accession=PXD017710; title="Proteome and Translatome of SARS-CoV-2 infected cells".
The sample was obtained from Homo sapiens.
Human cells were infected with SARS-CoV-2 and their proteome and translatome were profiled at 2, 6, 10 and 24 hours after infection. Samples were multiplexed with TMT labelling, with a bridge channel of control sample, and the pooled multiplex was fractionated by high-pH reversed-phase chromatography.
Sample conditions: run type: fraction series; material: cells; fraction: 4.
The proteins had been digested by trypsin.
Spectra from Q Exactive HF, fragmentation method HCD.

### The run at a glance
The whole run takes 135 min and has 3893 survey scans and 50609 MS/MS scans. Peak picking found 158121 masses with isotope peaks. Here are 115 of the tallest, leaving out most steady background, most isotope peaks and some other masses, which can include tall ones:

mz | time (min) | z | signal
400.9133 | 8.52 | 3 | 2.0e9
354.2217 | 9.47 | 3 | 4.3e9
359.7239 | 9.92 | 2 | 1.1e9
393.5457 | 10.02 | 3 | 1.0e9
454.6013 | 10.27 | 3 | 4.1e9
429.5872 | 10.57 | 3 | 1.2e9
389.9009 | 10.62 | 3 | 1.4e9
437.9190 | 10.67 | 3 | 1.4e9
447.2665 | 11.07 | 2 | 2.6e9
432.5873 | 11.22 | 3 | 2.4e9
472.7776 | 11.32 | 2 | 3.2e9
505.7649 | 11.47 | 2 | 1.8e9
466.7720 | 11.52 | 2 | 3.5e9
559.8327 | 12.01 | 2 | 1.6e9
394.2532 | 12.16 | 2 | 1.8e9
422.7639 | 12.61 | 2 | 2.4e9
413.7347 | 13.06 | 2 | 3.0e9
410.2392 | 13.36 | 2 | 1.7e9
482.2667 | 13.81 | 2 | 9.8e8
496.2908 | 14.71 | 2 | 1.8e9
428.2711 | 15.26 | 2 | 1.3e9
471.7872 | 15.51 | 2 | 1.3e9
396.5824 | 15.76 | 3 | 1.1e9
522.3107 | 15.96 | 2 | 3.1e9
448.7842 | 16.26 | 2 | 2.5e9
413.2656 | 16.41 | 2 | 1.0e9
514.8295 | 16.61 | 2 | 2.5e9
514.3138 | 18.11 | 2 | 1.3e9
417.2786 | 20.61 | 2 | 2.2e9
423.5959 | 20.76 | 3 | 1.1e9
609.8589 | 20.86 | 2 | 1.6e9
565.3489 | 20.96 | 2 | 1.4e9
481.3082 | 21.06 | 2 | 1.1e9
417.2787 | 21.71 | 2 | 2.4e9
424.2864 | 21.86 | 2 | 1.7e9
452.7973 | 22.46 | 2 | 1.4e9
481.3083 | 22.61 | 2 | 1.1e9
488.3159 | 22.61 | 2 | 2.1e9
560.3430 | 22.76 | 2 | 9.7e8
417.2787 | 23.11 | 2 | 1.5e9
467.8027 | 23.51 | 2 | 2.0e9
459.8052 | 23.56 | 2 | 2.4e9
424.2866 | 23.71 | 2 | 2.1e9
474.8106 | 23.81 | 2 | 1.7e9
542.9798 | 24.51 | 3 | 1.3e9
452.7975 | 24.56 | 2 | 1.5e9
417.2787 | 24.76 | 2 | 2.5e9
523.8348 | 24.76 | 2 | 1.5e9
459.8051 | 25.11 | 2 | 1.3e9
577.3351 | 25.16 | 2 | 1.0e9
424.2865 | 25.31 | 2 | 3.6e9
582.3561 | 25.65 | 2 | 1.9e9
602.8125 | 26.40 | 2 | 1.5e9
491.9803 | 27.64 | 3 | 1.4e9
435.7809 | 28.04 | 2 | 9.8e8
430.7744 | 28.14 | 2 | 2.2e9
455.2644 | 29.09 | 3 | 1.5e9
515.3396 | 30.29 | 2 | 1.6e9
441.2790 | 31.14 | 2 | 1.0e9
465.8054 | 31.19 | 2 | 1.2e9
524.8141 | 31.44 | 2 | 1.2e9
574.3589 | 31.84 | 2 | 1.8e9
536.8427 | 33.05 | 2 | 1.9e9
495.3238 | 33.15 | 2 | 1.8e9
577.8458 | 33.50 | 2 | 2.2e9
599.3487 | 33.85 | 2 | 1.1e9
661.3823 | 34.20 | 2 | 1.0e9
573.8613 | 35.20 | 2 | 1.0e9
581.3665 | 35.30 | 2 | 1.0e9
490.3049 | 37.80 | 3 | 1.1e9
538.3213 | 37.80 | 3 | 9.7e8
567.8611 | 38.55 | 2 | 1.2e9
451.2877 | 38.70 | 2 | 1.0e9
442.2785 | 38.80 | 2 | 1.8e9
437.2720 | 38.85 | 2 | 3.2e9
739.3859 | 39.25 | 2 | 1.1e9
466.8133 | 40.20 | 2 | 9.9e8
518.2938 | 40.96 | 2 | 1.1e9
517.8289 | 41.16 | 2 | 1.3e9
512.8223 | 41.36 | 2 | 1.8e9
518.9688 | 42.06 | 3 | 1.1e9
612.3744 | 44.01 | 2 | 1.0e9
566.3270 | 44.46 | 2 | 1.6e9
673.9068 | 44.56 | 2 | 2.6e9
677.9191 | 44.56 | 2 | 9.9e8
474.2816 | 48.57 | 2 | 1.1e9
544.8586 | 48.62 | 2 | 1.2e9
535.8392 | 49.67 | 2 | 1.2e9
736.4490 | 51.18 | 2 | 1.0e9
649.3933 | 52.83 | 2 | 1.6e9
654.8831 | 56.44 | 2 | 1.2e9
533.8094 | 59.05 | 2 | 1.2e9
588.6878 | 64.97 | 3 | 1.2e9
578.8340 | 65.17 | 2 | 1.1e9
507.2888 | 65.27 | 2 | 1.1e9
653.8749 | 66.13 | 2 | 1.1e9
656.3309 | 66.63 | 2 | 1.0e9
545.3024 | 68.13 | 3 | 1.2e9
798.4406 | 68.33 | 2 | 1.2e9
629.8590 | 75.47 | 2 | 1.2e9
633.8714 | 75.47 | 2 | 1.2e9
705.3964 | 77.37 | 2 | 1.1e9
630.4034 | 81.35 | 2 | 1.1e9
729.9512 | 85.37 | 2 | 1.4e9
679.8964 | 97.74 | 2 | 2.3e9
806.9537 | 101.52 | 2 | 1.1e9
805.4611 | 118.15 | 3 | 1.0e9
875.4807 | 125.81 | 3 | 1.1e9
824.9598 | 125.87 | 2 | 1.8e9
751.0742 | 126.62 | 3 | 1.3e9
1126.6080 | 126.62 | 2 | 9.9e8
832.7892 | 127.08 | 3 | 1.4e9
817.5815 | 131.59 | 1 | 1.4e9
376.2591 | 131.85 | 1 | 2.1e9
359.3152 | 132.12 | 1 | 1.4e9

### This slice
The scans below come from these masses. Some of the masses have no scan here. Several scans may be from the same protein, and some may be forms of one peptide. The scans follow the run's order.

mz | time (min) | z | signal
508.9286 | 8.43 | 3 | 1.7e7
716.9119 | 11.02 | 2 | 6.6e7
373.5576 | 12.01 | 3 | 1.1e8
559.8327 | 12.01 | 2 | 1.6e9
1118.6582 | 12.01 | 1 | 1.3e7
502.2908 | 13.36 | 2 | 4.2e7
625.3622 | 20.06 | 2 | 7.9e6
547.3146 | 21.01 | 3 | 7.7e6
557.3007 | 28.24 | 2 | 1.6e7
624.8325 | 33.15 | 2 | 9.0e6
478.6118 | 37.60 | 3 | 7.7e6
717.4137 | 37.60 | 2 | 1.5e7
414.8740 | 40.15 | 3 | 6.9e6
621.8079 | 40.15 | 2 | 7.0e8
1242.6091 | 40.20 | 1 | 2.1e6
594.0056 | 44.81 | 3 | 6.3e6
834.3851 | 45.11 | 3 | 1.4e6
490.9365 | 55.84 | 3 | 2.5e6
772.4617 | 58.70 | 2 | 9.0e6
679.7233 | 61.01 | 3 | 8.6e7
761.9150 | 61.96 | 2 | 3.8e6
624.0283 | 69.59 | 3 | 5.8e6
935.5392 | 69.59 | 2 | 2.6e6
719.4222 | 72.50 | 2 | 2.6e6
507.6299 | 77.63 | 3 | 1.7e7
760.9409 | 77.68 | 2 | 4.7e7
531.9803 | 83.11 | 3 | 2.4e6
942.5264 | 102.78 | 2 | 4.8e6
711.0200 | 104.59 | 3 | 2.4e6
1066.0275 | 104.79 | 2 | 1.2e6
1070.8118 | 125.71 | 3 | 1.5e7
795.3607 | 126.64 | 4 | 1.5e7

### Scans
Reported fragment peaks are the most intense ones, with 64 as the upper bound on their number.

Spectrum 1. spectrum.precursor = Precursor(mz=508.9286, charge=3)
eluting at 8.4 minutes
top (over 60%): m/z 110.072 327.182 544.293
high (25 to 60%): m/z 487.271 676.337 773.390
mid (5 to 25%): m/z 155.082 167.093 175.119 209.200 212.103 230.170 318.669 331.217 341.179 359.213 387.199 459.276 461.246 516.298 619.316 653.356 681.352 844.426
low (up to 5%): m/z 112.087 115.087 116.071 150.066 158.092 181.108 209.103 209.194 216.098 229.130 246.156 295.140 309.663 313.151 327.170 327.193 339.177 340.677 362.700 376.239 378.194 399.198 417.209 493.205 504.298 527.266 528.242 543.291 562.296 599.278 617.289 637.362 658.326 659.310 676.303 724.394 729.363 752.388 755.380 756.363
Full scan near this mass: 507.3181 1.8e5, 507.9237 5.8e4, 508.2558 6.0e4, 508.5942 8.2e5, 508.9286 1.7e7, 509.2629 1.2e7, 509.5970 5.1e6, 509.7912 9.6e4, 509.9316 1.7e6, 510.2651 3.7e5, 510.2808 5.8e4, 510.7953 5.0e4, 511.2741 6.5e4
Suggested sequence: [TMT6plex]-EQGHAPGGTSQAR (confidence 99%)
Interpreted peaks:
imm H 110.072
imm R-NH3 112.087
internal-PG 155.082
y1-NH3 158.092
y1 175.119
internal-HA-CO 181.108
internal-HA 209.103
internal-PGG 212.103
internal-SQ 216.098
y2-NH3 229.130
cleaved tag 230.170
y2 246.156
internal-PGGT 313.151
a1 331.217
b4²⁺ 341.179
b1 359.213
y8-H2O²⁺ 378.194
y8²⁺ 387.199
a2 459.276
y4 461.246
b2 487.271
a3 516.298
b3-NH3 527.266
internal-PGGTSQ 528.242
b3 544.293
y5 562.296
y6 619.316
a4 653.356
y7-H2O 658.326
y7-NH3 659.310
y7 676.337
b4 681.352
a5 724.394
b5 752.388
y8-H2O 755.380
y8-NH3 756.363
y8 773.390
y9 844.426

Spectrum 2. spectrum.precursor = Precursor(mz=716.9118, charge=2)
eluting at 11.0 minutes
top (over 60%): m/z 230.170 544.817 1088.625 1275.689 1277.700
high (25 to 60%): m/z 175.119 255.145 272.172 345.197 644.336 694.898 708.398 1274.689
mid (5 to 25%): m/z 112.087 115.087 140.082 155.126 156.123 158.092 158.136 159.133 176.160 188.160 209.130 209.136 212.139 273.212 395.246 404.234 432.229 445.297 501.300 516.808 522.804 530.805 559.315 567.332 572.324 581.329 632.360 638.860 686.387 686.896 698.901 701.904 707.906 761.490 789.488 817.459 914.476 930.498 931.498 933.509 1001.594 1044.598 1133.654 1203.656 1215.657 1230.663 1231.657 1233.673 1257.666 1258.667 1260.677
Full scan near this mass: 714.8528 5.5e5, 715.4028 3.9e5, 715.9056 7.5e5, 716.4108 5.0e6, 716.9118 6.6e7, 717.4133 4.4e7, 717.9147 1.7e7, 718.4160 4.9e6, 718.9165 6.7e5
Suggested sequence: [TMT6plex]-DSK[TMT6plex]PSSTPR (confidence 99%)
Interpreted peaks:
imm R-NH3 112.087
y1-NH3 158.092
y1 175.119
cleaved tag 230.170
y2-NH3 255.145
y2 272.172
b1 345.197
a2 404.234
b2 432.229
y7²⁺ 501.300
b6²⁺ 530.805
y8²⁺ 544.817
b7-H2O²⁺ 572.324
b7²⁺ 581.329
y6 644.336
precursor-H2O²⁺ 707.906
precursor-NH3²⁺ 708.398
a3 761.490
b3 789.488
y7 1001.594
y8 1088.625

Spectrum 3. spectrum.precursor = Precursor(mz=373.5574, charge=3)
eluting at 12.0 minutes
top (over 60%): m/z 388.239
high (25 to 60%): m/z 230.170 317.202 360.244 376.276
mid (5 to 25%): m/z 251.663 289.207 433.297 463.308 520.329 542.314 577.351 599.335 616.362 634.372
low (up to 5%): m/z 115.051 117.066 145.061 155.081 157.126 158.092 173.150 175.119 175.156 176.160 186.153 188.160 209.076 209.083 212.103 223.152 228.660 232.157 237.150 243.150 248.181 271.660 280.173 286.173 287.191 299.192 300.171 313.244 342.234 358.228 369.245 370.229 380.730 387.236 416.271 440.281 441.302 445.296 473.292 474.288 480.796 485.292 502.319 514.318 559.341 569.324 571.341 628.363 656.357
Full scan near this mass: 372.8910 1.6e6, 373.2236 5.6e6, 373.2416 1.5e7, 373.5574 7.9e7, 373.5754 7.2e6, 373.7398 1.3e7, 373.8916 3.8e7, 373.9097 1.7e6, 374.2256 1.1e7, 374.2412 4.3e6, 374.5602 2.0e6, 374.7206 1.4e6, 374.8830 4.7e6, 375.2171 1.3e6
Suggested sequence: [TMT6plex]-SAPGGGSK[TMT6plex] (confidence 99%)
Interpreted peaks:
internal-GG 115.051
internal-GS-CO 117.066
internal-GS 145.061
internal-PG 155.081
internal-PGG 212.103
y2-H2O²⁺ 223.152
cleaved tag 230.170
y2²⁺ 232.157
y3-H2O²⁺ 251.663
y4-H2O²⁺ 280.173
a1 289.207
b1 317.202
a2 360.244
b2-H2O 370.229
y1 376.276
b2 388.239
y2-H2O 445.296
y2 463.308
b3 485.292
y3-H2O 502.319
a4 514.318
y3 520.329
b4 542.314
y4-H2O 559.341
a5 571.341
y4 577.351
b5 599.335
y5-H2O 616.362
a6 628.363
y5 634.372
b6 656.357

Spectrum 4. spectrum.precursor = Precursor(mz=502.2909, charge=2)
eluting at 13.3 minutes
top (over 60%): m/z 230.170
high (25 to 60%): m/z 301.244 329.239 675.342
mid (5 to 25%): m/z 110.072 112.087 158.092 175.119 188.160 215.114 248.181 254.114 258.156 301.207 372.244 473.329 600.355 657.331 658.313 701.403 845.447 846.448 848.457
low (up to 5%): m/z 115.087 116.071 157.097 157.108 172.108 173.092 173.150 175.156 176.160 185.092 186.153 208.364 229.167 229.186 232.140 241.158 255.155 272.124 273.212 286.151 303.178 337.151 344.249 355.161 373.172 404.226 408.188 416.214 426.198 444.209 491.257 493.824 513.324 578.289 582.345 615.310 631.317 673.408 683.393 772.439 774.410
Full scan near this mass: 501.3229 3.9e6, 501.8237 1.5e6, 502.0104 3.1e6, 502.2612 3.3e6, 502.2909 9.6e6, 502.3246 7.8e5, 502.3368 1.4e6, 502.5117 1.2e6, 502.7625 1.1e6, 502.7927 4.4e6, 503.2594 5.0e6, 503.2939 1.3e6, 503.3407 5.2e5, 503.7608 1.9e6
Suggested sequence: [TMT6plex]-VPSSTAGR (confidence 99%)
Interpreted peaks:
imm R-NH3 112.087
internal-PS-CO 157.097
y1-H2O 157.108
y1-NH3 158.092
internal-TA 173.092
y1 175.119
internal-PS 185.092
y2-NH3 215.114
cleaved tag 230.170
y2 232.140
internal-PSS-H2O 254.114
internal-PSS 272.124
y3-NH3 286.151
a1 301.244
y3 303.178
b1 329.239
internal-PSST 373.172
y4 404.226
internal-PSSTA 444.209
y5 491.257
b3 513.324
y6 578.289
b4-H2O 582.345
b4 600.355
y7-H2O 657.331
y7-NH3 658.313
a5 673.408
y7 675.342
b5-H2O 683.393
b5 701.403
b6 772.439

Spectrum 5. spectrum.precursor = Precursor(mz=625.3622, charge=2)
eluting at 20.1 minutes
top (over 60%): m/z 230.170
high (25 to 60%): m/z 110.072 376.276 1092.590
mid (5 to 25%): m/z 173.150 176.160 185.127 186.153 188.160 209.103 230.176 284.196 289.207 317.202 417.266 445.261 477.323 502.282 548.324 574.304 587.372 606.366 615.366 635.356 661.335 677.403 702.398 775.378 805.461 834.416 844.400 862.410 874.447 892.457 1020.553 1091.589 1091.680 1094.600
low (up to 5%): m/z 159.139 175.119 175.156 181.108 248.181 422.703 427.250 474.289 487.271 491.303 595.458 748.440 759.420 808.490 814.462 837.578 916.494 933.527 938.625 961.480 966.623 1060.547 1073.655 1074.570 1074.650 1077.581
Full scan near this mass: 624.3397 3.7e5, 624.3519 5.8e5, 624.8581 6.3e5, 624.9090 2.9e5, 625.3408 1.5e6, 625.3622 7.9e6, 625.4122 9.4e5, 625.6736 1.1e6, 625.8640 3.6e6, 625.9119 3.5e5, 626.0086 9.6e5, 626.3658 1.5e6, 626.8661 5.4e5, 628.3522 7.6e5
Suggested sequence: [TMT6plex]-SQGLSGDK[TMT6plex] (confidence 99%)
Interpreted peaks:
cleaved tag 230.170
a1 289.207
b1 317.202
y1 376.276
a2 417.266
b2-H2O 427.250
b2 445.261
a3 474.289
y2 491.303
b3 502.282
y3 548.324
a4 587.372
b4 615.366
y4 635.356
b5 702.398
y5 748.440
b6 759.420
y6 805.461
b7 874.447
y7-NH3 916.494
y7 933.527

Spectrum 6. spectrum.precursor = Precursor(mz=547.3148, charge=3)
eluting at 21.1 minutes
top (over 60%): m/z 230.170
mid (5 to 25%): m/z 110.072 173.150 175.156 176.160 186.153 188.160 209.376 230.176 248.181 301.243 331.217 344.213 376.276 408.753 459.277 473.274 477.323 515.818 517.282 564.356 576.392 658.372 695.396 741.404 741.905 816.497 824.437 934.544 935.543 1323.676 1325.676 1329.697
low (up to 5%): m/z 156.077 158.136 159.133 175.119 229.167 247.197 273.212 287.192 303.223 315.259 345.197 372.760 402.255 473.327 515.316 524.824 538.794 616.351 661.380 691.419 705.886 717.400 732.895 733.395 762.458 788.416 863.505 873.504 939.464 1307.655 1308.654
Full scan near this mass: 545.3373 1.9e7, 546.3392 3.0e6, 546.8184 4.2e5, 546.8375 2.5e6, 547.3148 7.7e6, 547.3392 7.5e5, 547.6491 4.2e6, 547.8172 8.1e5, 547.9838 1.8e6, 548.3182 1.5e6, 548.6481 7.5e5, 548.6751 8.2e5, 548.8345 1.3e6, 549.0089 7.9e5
Suggested sequence: [TMT6plex]-NK[TMT6plex]DEMSTK[TMT6plex] (confidence 99%)
Interpreted peaks:
cleaved tag 230.170
b1 344.213
y1 376.276
b3²⁺ 408.753
b4²⁺ 473.274
y2 477.323
b5²⁺ 538.794
y3 564.356
y4 695.396
b3 816.497
y5 824.437
y6 939.464

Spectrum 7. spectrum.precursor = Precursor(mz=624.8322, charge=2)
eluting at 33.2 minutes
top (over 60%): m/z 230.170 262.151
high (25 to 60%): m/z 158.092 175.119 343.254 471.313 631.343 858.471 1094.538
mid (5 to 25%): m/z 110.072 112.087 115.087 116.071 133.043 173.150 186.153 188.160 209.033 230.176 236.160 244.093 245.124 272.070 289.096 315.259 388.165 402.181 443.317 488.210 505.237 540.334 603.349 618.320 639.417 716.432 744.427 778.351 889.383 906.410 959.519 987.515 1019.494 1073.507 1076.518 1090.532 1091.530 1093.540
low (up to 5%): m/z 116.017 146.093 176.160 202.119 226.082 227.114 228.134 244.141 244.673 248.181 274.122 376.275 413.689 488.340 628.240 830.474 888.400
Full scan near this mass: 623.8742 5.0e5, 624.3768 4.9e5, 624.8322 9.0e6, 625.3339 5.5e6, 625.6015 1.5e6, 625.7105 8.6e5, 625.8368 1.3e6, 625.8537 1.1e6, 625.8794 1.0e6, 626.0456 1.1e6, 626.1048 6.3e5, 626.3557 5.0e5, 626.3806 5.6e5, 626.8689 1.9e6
Suggested sequence: [TMT6plex]-LQC[Carbamidomethyl]LNESR (confidence 99%)
Interpreted peaks:
imm R-NH3 112.087
imm C(cam) 133.043
y1-NH3 158.092
y1 175.119
internal-NE-H2O 226.082
internal-LN 228.134
cleaved tag 230.170
internal-NE 244.093
y2-H2O 244.141
y2-NH3 245.124
y2 262.151
internal-C[Carbamidomethyl]L 274.122
internal-QC[Carbamidomethyl] 289.096
a1 315.259
b1 343.254
internal-C[Carbamidomethyl]LN 388.165
internal-QC[Carbamidomethyl]L 402.181
a2 443.317
b2 471.313
y4-NH3 488.210
y4 505.237
a3 603.349
y5 618.320
b3 631.343
a4 716.432
b4 744.427
y6 778.351
a5 830.474
b5 858.471
y7-H2O 888.400
y7-NH3 889.383
y7 906.410
a6 959.519
b6 987.515

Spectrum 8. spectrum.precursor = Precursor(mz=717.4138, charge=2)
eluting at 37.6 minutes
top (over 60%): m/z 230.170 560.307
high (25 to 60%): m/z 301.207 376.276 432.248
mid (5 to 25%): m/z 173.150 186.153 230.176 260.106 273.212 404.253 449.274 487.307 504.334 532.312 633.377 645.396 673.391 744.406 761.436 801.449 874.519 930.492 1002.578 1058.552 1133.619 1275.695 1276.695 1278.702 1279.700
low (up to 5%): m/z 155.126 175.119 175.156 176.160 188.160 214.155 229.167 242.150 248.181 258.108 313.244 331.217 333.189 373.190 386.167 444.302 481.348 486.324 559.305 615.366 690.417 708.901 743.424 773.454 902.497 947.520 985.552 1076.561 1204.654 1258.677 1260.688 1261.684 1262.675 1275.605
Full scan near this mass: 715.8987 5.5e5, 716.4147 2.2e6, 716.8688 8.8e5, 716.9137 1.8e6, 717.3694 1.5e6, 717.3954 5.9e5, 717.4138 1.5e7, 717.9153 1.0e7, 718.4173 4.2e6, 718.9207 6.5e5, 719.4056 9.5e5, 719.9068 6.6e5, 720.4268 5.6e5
Suggested sequence: [TMT6plex]-AMQIQEQK[TMT6plex] (confidence 99%)
Interpreted peaks:
internal-QI-CO 214.155
cleaved tag 230.170
internal-QI 242.150
internal-QE 258.108
internal-MQ 260.106
a1 273.212
b1 301.207
internal-MQI 373.190
y1 376.276
internal-QEQ 386.167
a2 404.253
b2 432.248
y2-H2O 486.324
y2-NH3 487.307
y2 504.334
a3 532.312
b3 560.307
y3-H2O 615.366
y3 633.377
a4 645.396
b4 673.391
precursor-NH3²⁺ 708.901
y4-H2O 743.424
y4-NH3 744.406
y4 761.436
a5 773.454
b5 801.449
y5 874.519
a6 902.497
b6 930.492
y6-NH3 985.552
y6 1002.578
b7 1058.552
y7 1133.619

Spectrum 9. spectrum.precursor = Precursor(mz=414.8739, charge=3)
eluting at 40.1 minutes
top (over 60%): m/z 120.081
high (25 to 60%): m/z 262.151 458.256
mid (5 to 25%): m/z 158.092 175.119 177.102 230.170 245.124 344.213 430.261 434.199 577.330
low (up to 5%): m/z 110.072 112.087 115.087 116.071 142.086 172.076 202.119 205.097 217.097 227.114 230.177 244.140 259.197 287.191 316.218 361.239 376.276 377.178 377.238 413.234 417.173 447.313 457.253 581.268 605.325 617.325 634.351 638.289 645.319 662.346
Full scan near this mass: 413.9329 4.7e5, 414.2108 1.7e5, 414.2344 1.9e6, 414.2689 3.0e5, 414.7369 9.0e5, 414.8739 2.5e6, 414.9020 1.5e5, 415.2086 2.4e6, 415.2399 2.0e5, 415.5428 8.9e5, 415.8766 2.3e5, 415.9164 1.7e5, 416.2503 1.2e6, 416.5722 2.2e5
Suggested sequence: [TMT6plex]-GGNFGFGDSR (confidence 99%)
Interpreted peaks:
imm R-NH3 112.087
imm F 120.081
y1-NH3 158.092
y1 175.119
internal-FG-CO 177.102
internal-FG 205.097
cleaved tag 230.170
y2-H2O 244.140
y2-NH3 245.124
a1 259.197
y2 262.151
b1 287.191
a2 316.218
b2 344.213
y3 377.178
y4-NH3 417.173
a3 430.261
y4 434.199
b3 458.256
a4 577.330
y5 581.268
b4 605.325
a5 634.351
y6 638.289
b5-NH3 645.319
b5 662.346

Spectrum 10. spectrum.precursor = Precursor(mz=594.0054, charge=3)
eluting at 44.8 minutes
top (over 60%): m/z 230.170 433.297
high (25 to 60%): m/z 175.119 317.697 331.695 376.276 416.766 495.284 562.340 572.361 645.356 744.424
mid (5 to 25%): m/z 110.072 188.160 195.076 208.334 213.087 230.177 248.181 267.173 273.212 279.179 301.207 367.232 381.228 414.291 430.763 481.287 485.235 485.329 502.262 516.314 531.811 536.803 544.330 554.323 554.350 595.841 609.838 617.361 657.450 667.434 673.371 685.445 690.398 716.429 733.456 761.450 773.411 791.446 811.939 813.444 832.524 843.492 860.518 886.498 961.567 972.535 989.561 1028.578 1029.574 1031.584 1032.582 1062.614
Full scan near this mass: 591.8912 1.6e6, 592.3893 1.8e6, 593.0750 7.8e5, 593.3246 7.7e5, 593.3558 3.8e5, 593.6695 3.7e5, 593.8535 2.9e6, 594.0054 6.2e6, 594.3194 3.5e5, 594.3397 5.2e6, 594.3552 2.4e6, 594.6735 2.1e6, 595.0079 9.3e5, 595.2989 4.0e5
Suggested sequence: [TMT6plex]-FREVVETQEGK[TMT6plex] (confidence 99%)
Interpreted peaks:
cleaved tag 230.170
b2²⁺ 267.173
b3²⁺ 331.695
y1 376.276
b4²⁺ 381.228
b5²⁺ 430.763
y2 433.297
b6²⁺ 495.284
b2-NH3 516.314
b7-H2O²⁺ 536.803
y3-H2O 544.330
y3 562.340
b8²⁺ 609.838
b3-NH3 645.356
y4-NH3 673.371
y4 690.398
a4 733.456
b4-NH3 744.424
b4 761.450
y5 791.446
a5 832.524
b5-NH3 843.492
b5 860.518
a6 961.567
b6-NH3 972.535
b6 989.561

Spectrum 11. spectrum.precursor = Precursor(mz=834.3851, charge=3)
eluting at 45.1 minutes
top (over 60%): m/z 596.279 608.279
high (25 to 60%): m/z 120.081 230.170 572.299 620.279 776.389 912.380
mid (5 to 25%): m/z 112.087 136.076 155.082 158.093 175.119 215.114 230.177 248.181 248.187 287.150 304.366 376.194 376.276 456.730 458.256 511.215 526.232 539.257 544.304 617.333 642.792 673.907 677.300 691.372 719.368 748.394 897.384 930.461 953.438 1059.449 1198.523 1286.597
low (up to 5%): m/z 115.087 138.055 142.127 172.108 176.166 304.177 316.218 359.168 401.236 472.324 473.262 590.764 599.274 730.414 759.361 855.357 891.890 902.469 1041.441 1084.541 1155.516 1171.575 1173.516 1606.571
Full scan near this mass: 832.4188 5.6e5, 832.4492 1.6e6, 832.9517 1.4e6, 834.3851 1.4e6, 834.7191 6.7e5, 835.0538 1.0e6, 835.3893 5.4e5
Suggested sequence: [TMT6plex]-GGGGNFGPGPGSN[Deamidated]FRGGSDGYGSGR (confidence 99%)
Interpreted peaks:
imm R-NH3 112.087
imm F 120.081
imm Y 136.076
internal-GP 155.082
y1-NH3 158.093
y1 175.119
y2-NH3 215.114
cleaved tag 230.170
internal-FR 304.177
a2 316.218
y4-NH3 359.168
y4 376.194
b3 401.236
b4 458.256
internal-PGPGSN[Deamidated] 511.215
y11-NH3²⁺ 526.232
y5 539.257
a5 544.304
b5 572.299
y6 596.279
y12-H2O²⁺ 599.274
y12²⁺ 608.279
a6 691.372
b6 719.368
a7 748.394
b7-NH3 759.361
b7 776.389
y9 855.357
y19²⁺ 891.890
a9 902.469
y10 912.380
b9 930.461
b19²⁺ 953.438
b11 1084.541
b12 1171.575
y12-NH3 1198.523
b13 1286.597

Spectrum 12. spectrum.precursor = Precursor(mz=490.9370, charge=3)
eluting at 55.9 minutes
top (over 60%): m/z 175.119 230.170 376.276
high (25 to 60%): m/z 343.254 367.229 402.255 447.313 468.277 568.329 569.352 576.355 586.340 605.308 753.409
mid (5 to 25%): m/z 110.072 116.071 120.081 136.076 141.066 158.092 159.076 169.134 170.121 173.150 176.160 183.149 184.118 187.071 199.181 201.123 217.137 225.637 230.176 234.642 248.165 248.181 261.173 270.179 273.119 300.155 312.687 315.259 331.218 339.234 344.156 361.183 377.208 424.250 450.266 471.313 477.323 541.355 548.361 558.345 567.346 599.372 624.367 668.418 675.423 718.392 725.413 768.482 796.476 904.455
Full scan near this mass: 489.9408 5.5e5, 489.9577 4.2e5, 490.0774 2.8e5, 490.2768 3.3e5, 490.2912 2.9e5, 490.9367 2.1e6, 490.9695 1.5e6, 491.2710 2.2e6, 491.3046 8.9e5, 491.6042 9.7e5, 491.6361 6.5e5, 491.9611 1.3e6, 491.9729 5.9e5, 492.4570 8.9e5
Suggested sequence: [TMT6plex]-HTVGELLMADR (confidence 99%)
Interpreted peaks:
imm H 110.072
y1-NH3 158.092
y1 175.119
b1²⁺ 184.118
b2-H2O²⁺ 225.637
cleaved tag 230.170
b2²⁺ 234.642
y2-NH3 273.119
internal-GEL 300.155
b4²⁺ 312.687
a1 339.234
y3-NH3 344.156
y3 361.183
b1 367.229
b5²⁺ 377.208
b2-H2O 450.266
b2 468.277
b3 567.346
y5 605.308
b4 624.367
y6 718.392
a5 725.413
b5 753.409
y8 904.455

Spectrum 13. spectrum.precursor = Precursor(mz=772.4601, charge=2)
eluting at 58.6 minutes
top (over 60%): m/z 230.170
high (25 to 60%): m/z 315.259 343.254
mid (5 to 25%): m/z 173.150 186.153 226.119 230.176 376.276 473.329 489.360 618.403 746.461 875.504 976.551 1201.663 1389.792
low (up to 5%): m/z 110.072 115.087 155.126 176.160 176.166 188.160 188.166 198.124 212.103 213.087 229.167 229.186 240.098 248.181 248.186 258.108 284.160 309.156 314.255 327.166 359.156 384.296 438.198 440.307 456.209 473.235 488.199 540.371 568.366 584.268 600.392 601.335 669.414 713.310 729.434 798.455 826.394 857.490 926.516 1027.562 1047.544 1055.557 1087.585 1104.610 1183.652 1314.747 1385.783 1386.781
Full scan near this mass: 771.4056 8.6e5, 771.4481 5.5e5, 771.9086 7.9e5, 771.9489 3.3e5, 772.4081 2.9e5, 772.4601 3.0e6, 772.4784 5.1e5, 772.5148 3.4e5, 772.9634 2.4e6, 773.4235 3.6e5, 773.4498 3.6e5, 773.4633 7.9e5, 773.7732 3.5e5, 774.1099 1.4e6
Suggested sequence: [TMT6plex]-LPQTEQELK[TMT6plex] (confidence 99%)
Interpreted peaks:
internal-PQ-CO 198.124
internal-PQ 226.119
cleaved tag 230.170
internal-EQ-H2O 240.098
internal-EQ 258.108
internal-PQT-H2O 309.156
a1 315.259
internal-PQT 327.166
b1 343.254
internal-QTE 359.156
y1 376.276
b2 440.307
internal-PQTE 456.209
internal-TEQE 488.199
y2 489.360
a3 540.371
b3 568.366
internal-PQTEQ 584.268
y3-H2O 600.392
y8²⁺ 601.335
y3 618.403
b4 669.414
internal-PQTEQE 713.310
y4-NH3 729.434
y4 746.461
b5 798.455
y5-H2O 857.490
y5 875.504
b6 926.516
y6 976.551
a7 1027.562
b7 1055.557
y7-NH3 1087.585
y7 1104.610
y8-H2O 1183.652
y8 1201.663

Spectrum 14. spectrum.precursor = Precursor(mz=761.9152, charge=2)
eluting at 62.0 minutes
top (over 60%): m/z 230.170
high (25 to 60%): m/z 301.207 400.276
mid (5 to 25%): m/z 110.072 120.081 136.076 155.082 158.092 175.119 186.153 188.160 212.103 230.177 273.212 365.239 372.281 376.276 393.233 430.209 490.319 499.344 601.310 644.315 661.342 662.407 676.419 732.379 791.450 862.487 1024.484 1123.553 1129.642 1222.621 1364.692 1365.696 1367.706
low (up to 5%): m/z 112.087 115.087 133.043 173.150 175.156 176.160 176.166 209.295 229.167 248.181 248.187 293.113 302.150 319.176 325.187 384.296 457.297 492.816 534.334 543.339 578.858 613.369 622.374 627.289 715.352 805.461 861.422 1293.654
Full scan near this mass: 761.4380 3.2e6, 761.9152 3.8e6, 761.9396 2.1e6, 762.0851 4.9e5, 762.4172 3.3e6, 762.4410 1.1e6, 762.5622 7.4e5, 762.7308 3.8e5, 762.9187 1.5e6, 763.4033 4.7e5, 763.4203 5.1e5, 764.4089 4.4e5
Suggested sequence: [TMT6plex]-AVVYEAPGFQGR (confidence 99%)
Interpreted peaks:
imm R-NH3 112.087
imm F 120.081
imm Y 136.076
internal-PG 155.082
y1-NH3 158.092
y1 175.119
cleaved tag 230.170
a1 273.212
internal-YE 293.113
b1 301.207
internal-PGF 302.150
a2 372.281
b2 400.276
internal-PGFQ 430.209
b3 499.344
y6-NH3 644.315
y6 661.342
b4 662.407
y7-NH3 715.352
y7 732.379
b5 791.450
y8 861.422
b6 862.487
y9 1024.484
y10 1123.553
y11 1222.621

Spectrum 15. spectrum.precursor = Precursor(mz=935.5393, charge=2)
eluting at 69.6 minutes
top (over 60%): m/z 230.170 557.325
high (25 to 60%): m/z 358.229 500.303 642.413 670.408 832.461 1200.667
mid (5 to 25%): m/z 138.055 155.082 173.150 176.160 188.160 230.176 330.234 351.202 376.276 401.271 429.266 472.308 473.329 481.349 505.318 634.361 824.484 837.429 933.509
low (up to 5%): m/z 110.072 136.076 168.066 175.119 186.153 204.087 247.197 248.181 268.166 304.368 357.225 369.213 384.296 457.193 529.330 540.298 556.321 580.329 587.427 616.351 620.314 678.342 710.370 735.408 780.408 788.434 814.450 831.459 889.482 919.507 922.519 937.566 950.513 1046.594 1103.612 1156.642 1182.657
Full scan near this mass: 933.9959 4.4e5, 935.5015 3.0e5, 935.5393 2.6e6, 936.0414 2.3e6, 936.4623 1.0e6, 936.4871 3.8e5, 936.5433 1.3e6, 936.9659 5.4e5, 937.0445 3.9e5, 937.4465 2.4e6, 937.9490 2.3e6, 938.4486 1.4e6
Suggested sequence: [TMT6plex]-QAAGIPGITPTEEK[TMT6plex] (confidence 99%)
Interpreted peaks:
internal-PG 155.082
cleaved tag 230.170
internal-GIP 268.166
a1 330.234
b1 358.229
internal-PGIT 369.213
y1 376.276
a2 401.271
b2 429.266
internal-PTEE 457.193
a3 472.308
b3 500.303
y2 505.318
a4 529.330
b4-NH3 540.298
b4 557.325
y3-H2O 616.351
y3 634.361
a5 642.413
b5 670.408
y4 735.408
y5-H2O 814.450
b7 824.484
y5 832.461
y6 933.509
b8 937.566
y7 1046.594
y8 1103.612
y9-H2O 1182.657
y9 1200.667

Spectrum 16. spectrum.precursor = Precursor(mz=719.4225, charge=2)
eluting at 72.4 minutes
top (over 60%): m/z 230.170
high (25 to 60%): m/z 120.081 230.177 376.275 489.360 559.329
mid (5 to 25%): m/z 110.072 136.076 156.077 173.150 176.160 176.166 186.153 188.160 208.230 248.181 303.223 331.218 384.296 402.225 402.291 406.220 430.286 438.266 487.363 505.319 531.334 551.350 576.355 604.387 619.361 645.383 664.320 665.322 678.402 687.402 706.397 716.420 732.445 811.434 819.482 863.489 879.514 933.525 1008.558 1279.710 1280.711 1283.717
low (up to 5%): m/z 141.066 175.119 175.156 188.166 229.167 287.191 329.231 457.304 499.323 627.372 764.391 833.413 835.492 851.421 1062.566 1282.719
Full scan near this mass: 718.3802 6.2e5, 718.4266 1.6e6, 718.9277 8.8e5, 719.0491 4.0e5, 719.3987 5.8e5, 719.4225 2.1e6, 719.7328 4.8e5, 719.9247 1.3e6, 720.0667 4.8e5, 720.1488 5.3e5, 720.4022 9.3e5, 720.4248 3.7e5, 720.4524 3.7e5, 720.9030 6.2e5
Suggested sequence: [TMT6plex]-TVEFLNEK[TMT6plex] (confidence 99%)
Interpreted peaks:
imm F 120.081
cleaved tag 230.170
a1 303.223
b1 331.218
y1 376.275
a2 402.291
b2 430.286
y2 505.319
a3 531.334
b3 559.329
y3 619.361
a4 678.402
b4 706.397
y4 732.445
b5 819.482
y5 879.514
b6 933.525
y6 1008.558
b7 1062.566

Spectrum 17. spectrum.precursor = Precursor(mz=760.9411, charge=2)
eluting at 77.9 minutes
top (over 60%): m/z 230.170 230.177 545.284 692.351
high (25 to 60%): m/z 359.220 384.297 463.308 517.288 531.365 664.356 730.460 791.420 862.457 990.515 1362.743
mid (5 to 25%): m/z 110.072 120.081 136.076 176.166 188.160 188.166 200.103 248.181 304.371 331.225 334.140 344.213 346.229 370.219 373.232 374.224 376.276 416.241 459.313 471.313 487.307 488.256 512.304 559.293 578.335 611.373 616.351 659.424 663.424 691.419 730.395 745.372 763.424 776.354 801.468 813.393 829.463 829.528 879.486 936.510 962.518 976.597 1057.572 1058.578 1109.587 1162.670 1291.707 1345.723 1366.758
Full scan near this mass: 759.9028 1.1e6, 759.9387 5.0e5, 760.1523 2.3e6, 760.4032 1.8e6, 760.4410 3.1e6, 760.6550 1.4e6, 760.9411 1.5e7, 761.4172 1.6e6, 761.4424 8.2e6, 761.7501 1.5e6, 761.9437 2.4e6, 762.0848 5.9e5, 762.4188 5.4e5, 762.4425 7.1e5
Suggested sequence: [TMT6plex]-EEAWITVSK[TMT6plex] (confidence 90%)
Interpreted peaks:
cleaved tag 230.170
y1 376.276
y2 463.308
b2 488.256
b3 559.293
y4 663.424
b4 745.372
b7 1058.578
y8 1162.670
Likely co-fragmented peptide: [TMT6plex]-GSLENVLDSK[TMT6plex]/2 at m/z 760.44, with b2 374.224, b3 487.307, y3 578.335, b4 616.351, y4 691.419, b5 730.395, b6 829.463, b8 1057.572

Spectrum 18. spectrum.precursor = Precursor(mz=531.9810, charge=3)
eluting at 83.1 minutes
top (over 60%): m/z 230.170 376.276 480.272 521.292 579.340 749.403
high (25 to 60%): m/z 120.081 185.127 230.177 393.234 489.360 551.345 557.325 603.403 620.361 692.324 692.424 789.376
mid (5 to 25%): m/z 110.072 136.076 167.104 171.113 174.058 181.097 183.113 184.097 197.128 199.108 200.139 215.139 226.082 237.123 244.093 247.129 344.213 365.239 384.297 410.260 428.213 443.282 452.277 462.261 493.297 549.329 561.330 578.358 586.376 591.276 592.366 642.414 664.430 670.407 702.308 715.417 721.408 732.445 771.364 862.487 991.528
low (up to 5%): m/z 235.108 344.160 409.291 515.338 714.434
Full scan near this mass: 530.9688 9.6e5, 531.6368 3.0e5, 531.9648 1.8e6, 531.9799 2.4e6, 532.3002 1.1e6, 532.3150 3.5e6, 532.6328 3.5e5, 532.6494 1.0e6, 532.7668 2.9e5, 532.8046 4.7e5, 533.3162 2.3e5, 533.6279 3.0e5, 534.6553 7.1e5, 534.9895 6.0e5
Suggested sequence: [TMT6plex]-YQVELENLK[TMT6plex] (confidence 99%)
Interpreted peaks:
imm Y 136.076
cleaved tag 230.170
a1 365.239
y1 376.276
b1 393.234
y2 489.360
a2 493.297
b2 521.292
y3-NH3 586.376
a3 592.366
y3 603.403
b3 620.361
y4-H2O 714.434
y4-NH3 715.417
a4 721.408
y4 732.445
b4 749.403
b5 862.487
b6 991.528

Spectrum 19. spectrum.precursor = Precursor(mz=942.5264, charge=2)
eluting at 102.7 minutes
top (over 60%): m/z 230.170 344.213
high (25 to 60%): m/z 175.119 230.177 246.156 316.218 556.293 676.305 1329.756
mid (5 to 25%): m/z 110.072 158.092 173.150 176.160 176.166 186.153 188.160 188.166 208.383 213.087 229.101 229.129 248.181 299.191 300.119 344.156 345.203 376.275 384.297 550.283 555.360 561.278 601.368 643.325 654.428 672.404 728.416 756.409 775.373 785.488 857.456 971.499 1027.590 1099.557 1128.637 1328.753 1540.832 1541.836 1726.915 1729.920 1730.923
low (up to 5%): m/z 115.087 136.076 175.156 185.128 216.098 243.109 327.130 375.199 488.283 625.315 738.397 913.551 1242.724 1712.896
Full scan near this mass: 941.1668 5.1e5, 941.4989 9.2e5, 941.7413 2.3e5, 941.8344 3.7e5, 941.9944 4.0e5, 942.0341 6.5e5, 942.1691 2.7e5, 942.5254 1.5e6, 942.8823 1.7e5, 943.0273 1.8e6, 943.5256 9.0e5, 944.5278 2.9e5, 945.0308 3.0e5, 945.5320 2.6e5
Suggested sequence: [TMT6plex]-NPDSITNQIALLEAR (confidence 99%)
Interpreted peaks:
y1-NH3 158.092
y1 175.119
internal-IA 185.128
internal-PD 213.087
internal-TN 216.098
y2-NH3 229.129
cleaved tag 230.170
internal-NQ 243.109
y2 246.156
internal-PDS 300.119
a1 316.218
internal-TNQ 344.156
b1 344.213
y3 375.199
y4 488.283
b3 556.293
y5 601.368
b4-H2O 625.315
b4 643.325
y6 672.404
a5 728.416
b5-H2O 738.397
b5 756.409
y7 785.488
b6 857.456
y8 913.551
b7 971.499
y9 1027.590
b8 1099.557
y10 1128.637
y12 1328.753
y12 M+1 1329.756
y14 1540.832
y14 M+1 1541.836

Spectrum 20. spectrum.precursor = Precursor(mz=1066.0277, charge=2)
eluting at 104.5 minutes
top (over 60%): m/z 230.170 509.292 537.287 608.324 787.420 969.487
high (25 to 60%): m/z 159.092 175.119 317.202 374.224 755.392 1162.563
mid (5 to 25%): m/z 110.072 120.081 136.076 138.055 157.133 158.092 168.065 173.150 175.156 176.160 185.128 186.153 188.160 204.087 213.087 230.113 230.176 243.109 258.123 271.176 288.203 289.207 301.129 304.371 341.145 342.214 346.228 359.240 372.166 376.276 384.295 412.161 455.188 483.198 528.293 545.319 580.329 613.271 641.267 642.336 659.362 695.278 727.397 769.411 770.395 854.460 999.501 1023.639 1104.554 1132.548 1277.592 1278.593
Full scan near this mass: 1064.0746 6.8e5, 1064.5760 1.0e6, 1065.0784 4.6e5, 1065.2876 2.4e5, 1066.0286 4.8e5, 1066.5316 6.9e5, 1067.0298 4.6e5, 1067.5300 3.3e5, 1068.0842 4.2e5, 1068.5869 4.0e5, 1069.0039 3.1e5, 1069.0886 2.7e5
Suggested sequence: [TMT6plex]-SGYAFVDYPDQNWAIR (confidence 99%)
Interpreted peaks:
imm F 120.081
imm Y 136.076
internal-AI-CO 157.133
y1-NH3 158.092
imm W 159.092
y1 175.119
internal-AI 185.128
internal-PD 213.087
cleaved tag 230.170
internal-QN 243.109
internal-WA 258.123
y2-NH3 271.176
y2 288.203
a1 289.207
internal-NW 301.129
b1 317.202
internal-PDQ 341.145
y3-NH3 342.214
a2 346.228
y3 359.240
internal-NWA 372.166
b2 374.224
internal-PDQN 455.188
a3 509.292
y4-NH3 528.293
b3 537.287
y4 545.319
a4 580.329
b4 608.324
internal-PDQNW 641.267
y5-NH3 642.336
y5 659.362
a5 727.397
b5 755.392
y6-NH3 770.395
y6 787.420
b6 854.460
b7 969.487
y8 999.501
a8 1104.554
b8 1132.548
y9 1162.563
y10 1277.592
y10 M+1 1278.593

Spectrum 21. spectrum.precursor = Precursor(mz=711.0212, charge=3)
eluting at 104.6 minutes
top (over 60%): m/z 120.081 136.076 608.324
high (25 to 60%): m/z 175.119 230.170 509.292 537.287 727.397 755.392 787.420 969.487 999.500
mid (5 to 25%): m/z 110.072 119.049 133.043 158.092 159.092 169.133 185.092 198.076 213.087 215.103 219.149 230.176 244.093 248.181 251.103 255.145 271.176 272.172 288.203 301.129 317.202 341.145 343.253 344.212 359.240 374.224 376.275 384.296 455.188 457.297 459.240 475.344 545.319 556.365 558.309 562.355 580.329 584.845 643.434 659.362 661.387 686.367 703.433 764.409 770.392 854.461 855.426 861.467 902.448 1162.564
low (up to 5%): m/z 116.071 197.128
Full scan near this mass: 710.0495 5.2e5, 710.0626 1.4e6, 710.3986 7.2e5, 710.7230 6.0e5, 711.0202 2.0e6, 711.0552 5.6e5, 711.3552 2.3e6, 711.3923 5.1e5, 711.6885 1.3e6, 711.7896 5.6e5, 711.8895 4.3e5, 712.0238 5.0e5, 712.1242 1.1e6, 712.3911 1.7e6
The same neutral mass as scan 20, at another charge and at about the same time. The peaks in common include scan 20's y1, y2, y3, y4, y5, y6, y8 and y9.
Suggested sequence: [TMT6plex]-SGYAFVDYPDQNWAIR (confidence 99%)
Interpreted peaks:
imm F 120.081
imm Y 136.076
y1-NH3 158.092
imm W 159.092
y1 175.119
internal-PD-CO 185.092
internal-PD 213.087
internal-VD 215.103
cleaved tag 230.170
internal-DQ 244.093
y2-NH3 271.176
y2 288.203
internal-NW 301.129
b1 317.202
internal-PDQ 341.145
y3 359.240
b2 374.224
internal-PDQN 455.188
a3 509.292
b3 537.287
y4 545.319
a4 580.329
b4 608.324
y5 659.362
a5 727.397
b5 755.392
y6-NH3 770.392
y6 787.420
b6 854.461
y7 902.448
b7 969.487
y8 999.500
y9 1162.564

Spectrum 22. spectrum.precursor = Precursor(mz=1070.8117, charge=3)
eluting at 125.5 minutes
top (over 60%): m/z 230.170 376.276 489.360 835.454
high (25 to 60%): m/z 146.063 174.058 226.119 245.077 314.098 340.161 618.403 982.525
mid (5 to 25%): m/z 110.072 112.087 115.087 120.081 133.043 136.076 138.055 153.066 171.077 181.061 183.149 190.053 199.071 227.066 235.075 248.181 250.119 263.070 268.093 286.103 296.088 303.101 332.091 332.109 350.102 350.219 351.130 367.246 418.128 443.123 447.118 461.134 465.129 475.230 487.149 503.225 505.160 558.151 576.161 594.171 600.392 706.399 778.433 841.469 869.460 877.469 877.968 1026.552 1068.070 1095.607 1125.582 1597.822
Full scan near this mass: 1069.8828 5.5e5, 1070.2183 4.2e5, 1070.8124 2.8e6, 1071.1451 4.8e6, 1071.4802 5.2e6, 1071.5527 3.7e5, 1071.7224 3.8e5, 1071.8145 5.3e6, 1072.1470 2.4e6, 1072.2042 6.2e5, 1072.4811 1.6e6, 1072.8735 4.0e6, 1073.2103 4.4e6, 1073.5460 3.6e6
Suggested sequence: [Acetyl]-MEDSMDM[Oxidation]DM[Oxidation]SPLRPQNYLFGC[Carbamidomethyl]ELK[TMT6plex] (confidence 40%) / [Acetyl]-MEDSM[Oxidation]DMDM[Oxidation]SPLRPQNYLFGC[Carbamidomethyl]ELK[TMT6plex] (confidence 30%) / [Acetyl]-MEDSM[Oxidation]DM[Oxidation]DMSPLRPQNYLFGC[Carbamidomethyl]ELK[TMT6plex] (confidence 25%)
Too few site-determining ions to place the modification firmly.
Interpreted peaks (best match):
imm R-NH3 112.087
imm F 120.081
imm C(cam) 133.043
imm Y 136.076
a1 146.063
b1 174.058
internal-PQ 226.119
internal-ED-H2O 227.066
cleaved tag 230.170
internal-M[Oxidation]S 235.075
internal-ED 245.077
internal-DM[Oxidation] 263.070
b2 303.101
internal-EDS-H2O 314.098
internal-DM[Oxidation]S-H2O 332.091
internal-EDS 332.109
internal-PQN 340.161
internal-DM[Oxidation]S 350.102
internal-PLR 367.246
y1 376.276
b3 418.128
b4-H2O 487.149
y2 489.360
internal-PQNY 503.225
b4 505.160
y3-H2O 600.392
y3 618.403
internal-PLRPQN 706.399
y4 778.433
y5 835.454
y12²⁺ 877.469
y12²⁺ M+1 877.968
y6 982.525
y7 1095.607
y11 1597.822

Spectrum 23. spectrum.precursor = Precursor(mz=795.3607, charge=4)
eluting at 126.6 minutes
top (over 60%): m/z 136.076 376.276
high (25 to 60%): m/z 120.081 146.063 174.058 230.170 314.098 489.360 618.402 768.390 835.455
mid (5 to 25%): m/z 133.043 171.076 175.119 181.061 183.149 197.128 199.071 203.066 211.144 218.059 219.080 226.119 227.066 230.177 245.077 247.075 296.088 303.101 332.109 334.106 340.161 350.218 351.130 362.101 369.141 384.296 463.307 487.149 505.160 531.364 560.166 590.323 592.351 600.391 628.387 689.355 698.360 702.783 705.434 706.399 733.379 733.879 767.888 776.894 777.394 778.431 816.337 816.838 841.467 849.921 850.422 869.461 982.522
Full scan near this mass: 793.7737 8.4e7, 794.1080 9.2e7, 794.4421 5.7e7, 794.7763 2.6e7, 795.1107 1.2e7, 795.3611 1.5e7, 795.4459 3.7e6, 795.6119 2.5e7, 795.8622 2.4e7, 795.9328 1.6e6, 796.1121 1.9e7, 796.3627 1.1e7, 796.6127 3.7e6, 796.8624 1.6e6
Suggested sequence: [Acetyl]-MEDSMDMDMSPLRPQNYLFGC[Carbamidomethyl]ELK[TMT6plex] (confidence 90%)
Interpreted peaks:
imm F 120.081
imm C(cam) 133.043
imm Y 136.076
a1 146.063
b1 174.058
internal-PL-CO 183.149
internal-DS 203.066
internal-PL 211.144
internal-GC[Carbamidomethyl] 218.059
internal-SM 219.080
internal-PQ 226.119
internal-ED-H2O 227.066
cleaved tag 230.170
internal-ED 245.077
internal-MD 247.075
b2 303.101
internal-EDS-H2O 314.098
internal-EDS 332.109
internal-DSM 334.106
internal-PQN 340.161
internal-DMD 362.101
y1 376.276
b4-H2O 487.149
y2 489.360
b4 505.160
y3-H2O 600.391
y3 618.402
internal-PLRPQN 706.399
y4 778.431
y5 835.455
y6 982.522

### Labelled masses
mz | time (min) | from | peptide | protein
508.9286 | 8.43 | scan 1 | [TMT6plex]-EQGHAPGGTSQAR | IGF2BP2
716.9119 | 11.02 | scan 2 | [TMT6plex]-DSK[TMT6plex]PSSTPR | NPM1
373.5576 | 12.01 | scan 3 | [TMT6plex]-SAPGGGSK[TMT6plex] | NPM1
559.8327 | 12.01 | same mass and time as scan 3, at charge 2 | [TMT6plex]-SAPGGGSK[TMT6plex] | NPM1
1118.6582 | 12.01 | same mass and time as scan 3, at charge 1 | [TMT6plex]-SAPGGGSK[TMT6plex] | NPM1
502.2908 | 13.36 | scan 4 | [TMT6plex]-VPSSTAGR | IGF2BP2
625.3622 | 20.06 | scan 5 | [TMT6plex]-SQGLSGDK[TMT6plex] | PKP3
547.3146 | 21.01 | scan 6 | [TMT6plex]-NK[TMT6plex]DEMSTK[TMT6plex] | PKP3
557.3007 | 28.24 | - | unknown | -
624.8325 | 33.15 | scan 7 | [TMT6plex]-LQC[Carbamidomethyl]LNESR | PITHD1
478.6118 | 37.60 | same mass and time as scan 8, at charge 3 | [TMT6plex]-AMQIQEQK[TMT6plex] | SMC4
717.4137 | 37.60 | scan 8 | [TMT6plex]-AMQIQEQK[TMT6plex] | SMC4
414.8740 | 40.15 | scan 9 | [TMT6plex]-GGNFGFGDSR | HNRNPA2B1
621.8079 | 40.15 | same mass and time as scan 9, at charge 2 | [TMT6plex]-GGNFGFGDSR | HNRNPA2B1
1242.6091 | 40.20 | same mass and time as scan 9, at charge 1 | [TMT6plex]-GGNFGFGDSR | HNRNPA2B1
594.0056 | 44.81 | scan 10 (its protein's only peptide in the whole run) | [TMT6plex]-FREVVETQEGK[TMT6plex] | MRPS18A (rests on one peptide)
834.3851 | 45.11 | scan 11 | [TMT6plex]-GGGGNFGPGPGSN[Deamidated]FRGGSDGYGSGR | HNRNPA2B1
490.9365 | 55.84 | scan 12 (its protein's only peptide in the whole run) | [TMT6plex]-HTVGELLMADR | SLC5A6 (rests on one peptide)
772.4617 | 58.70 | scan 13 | [TMT6plex]-LPQTEQELK[TMT6plex] | SMC4
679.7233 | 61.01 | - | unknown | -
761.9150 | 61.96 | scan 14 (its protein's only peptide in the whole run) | [TMT6plex]-AVVYEAPGFQGR | CRYBG2 (rests on one peptide)
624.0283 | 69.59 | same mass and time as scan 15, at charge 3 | [TMT6plex]-QAAGIPGITPTEEK[TMT6plex] | CYP20A1
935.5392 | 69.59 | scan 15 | [TMT6plex]-QAAGIPGITPTEEK[TMT6plex] | CYP20A1
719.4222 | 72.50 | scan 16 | [TMT6plex]-TVEFLNEK[TMT6plex] | TMF1
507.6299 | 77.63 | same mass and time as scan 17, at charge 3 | [TMT6plex]-EEAWITVSK[TMT6plex] | CYP20A1
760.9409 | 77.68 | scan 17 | [TMT6plex]-EEAWITVSK[TMT6plex] | CYP20A1
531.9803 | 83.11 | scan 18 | [TMT6plex]-YQVELENLK[TMT6plex] | TMF1
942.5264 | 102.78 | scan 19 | [TMT6plex]-NPDSITNQIALLEAR | SMC4
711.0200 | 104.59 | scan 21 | [TMT6plex]-SGYAFVDYPDQNWAIR | IGF2BP2
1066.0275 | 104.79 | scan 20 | [TMT6plex]-SGYAFVDYPDQNWAIR | IGF2BP2
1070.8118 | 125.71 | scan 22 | [Acetyl]-MEDSMDM[Oxidation]DM[Oxidation]SPLRPQNYLFGC[Carbamidomethyl]ELK[TMT6plex] (site uncertain) | NPM1
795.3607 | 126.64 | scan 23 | [Acetyl]-MEDSMDMDMSPLRPQNYLFGC[Carbamidomethyl]ELK[TMT6plex] | NPM1

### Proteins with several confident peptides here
- Scans 1, 4, 20 and 21: 3 peptides of Insulin-like growth factor 2 mRNA-binding protein 2 (IGF2BP2, Q9Y6M1). These scans cover residues 38-53, 178-190 and 516-523 of its 599 residues.
- Scans 2, 3, 22 and 23: 3 peptides of Nucleophosmin (NPM1, P06748). These scans cover residues 1-24, 143-150 and 213-221 of its 294 residues.
- Scans 5 and 6: 2 peptides of Plakophilin-3 (PKP3, Q9Y446). These scans cover residues 95-102 and 688-695 of its 797 residues.
- Scans 8, 13 and 19: 3 peptides of Structural maintenance of chromosomes protein 4 (SMC4, Q9NTJ3). These scans cover residues 548-556, 790-797 and 1068-1082 of its 1288 residues.
- Scans 9 and 11: 2 peptides of Heterogeneous nuclear ribonucleoproteins A2/B1 (HNRNPA2B1, P22626). These scans cover residues 204-238 of its 353 residues.
- Scans 15 and 17: 2 peptides of Cytochrome P450 20A1 (CYP20A1, Q6UW02). These scans cover residues 28-41 and 452-460 of its 462 residues.
- Scans 16 and 18: 2 peptides of TATA element modulatory factor (TMF1, P82094). These scans cover residues 450-457 and 866-874 of its 1093 residues.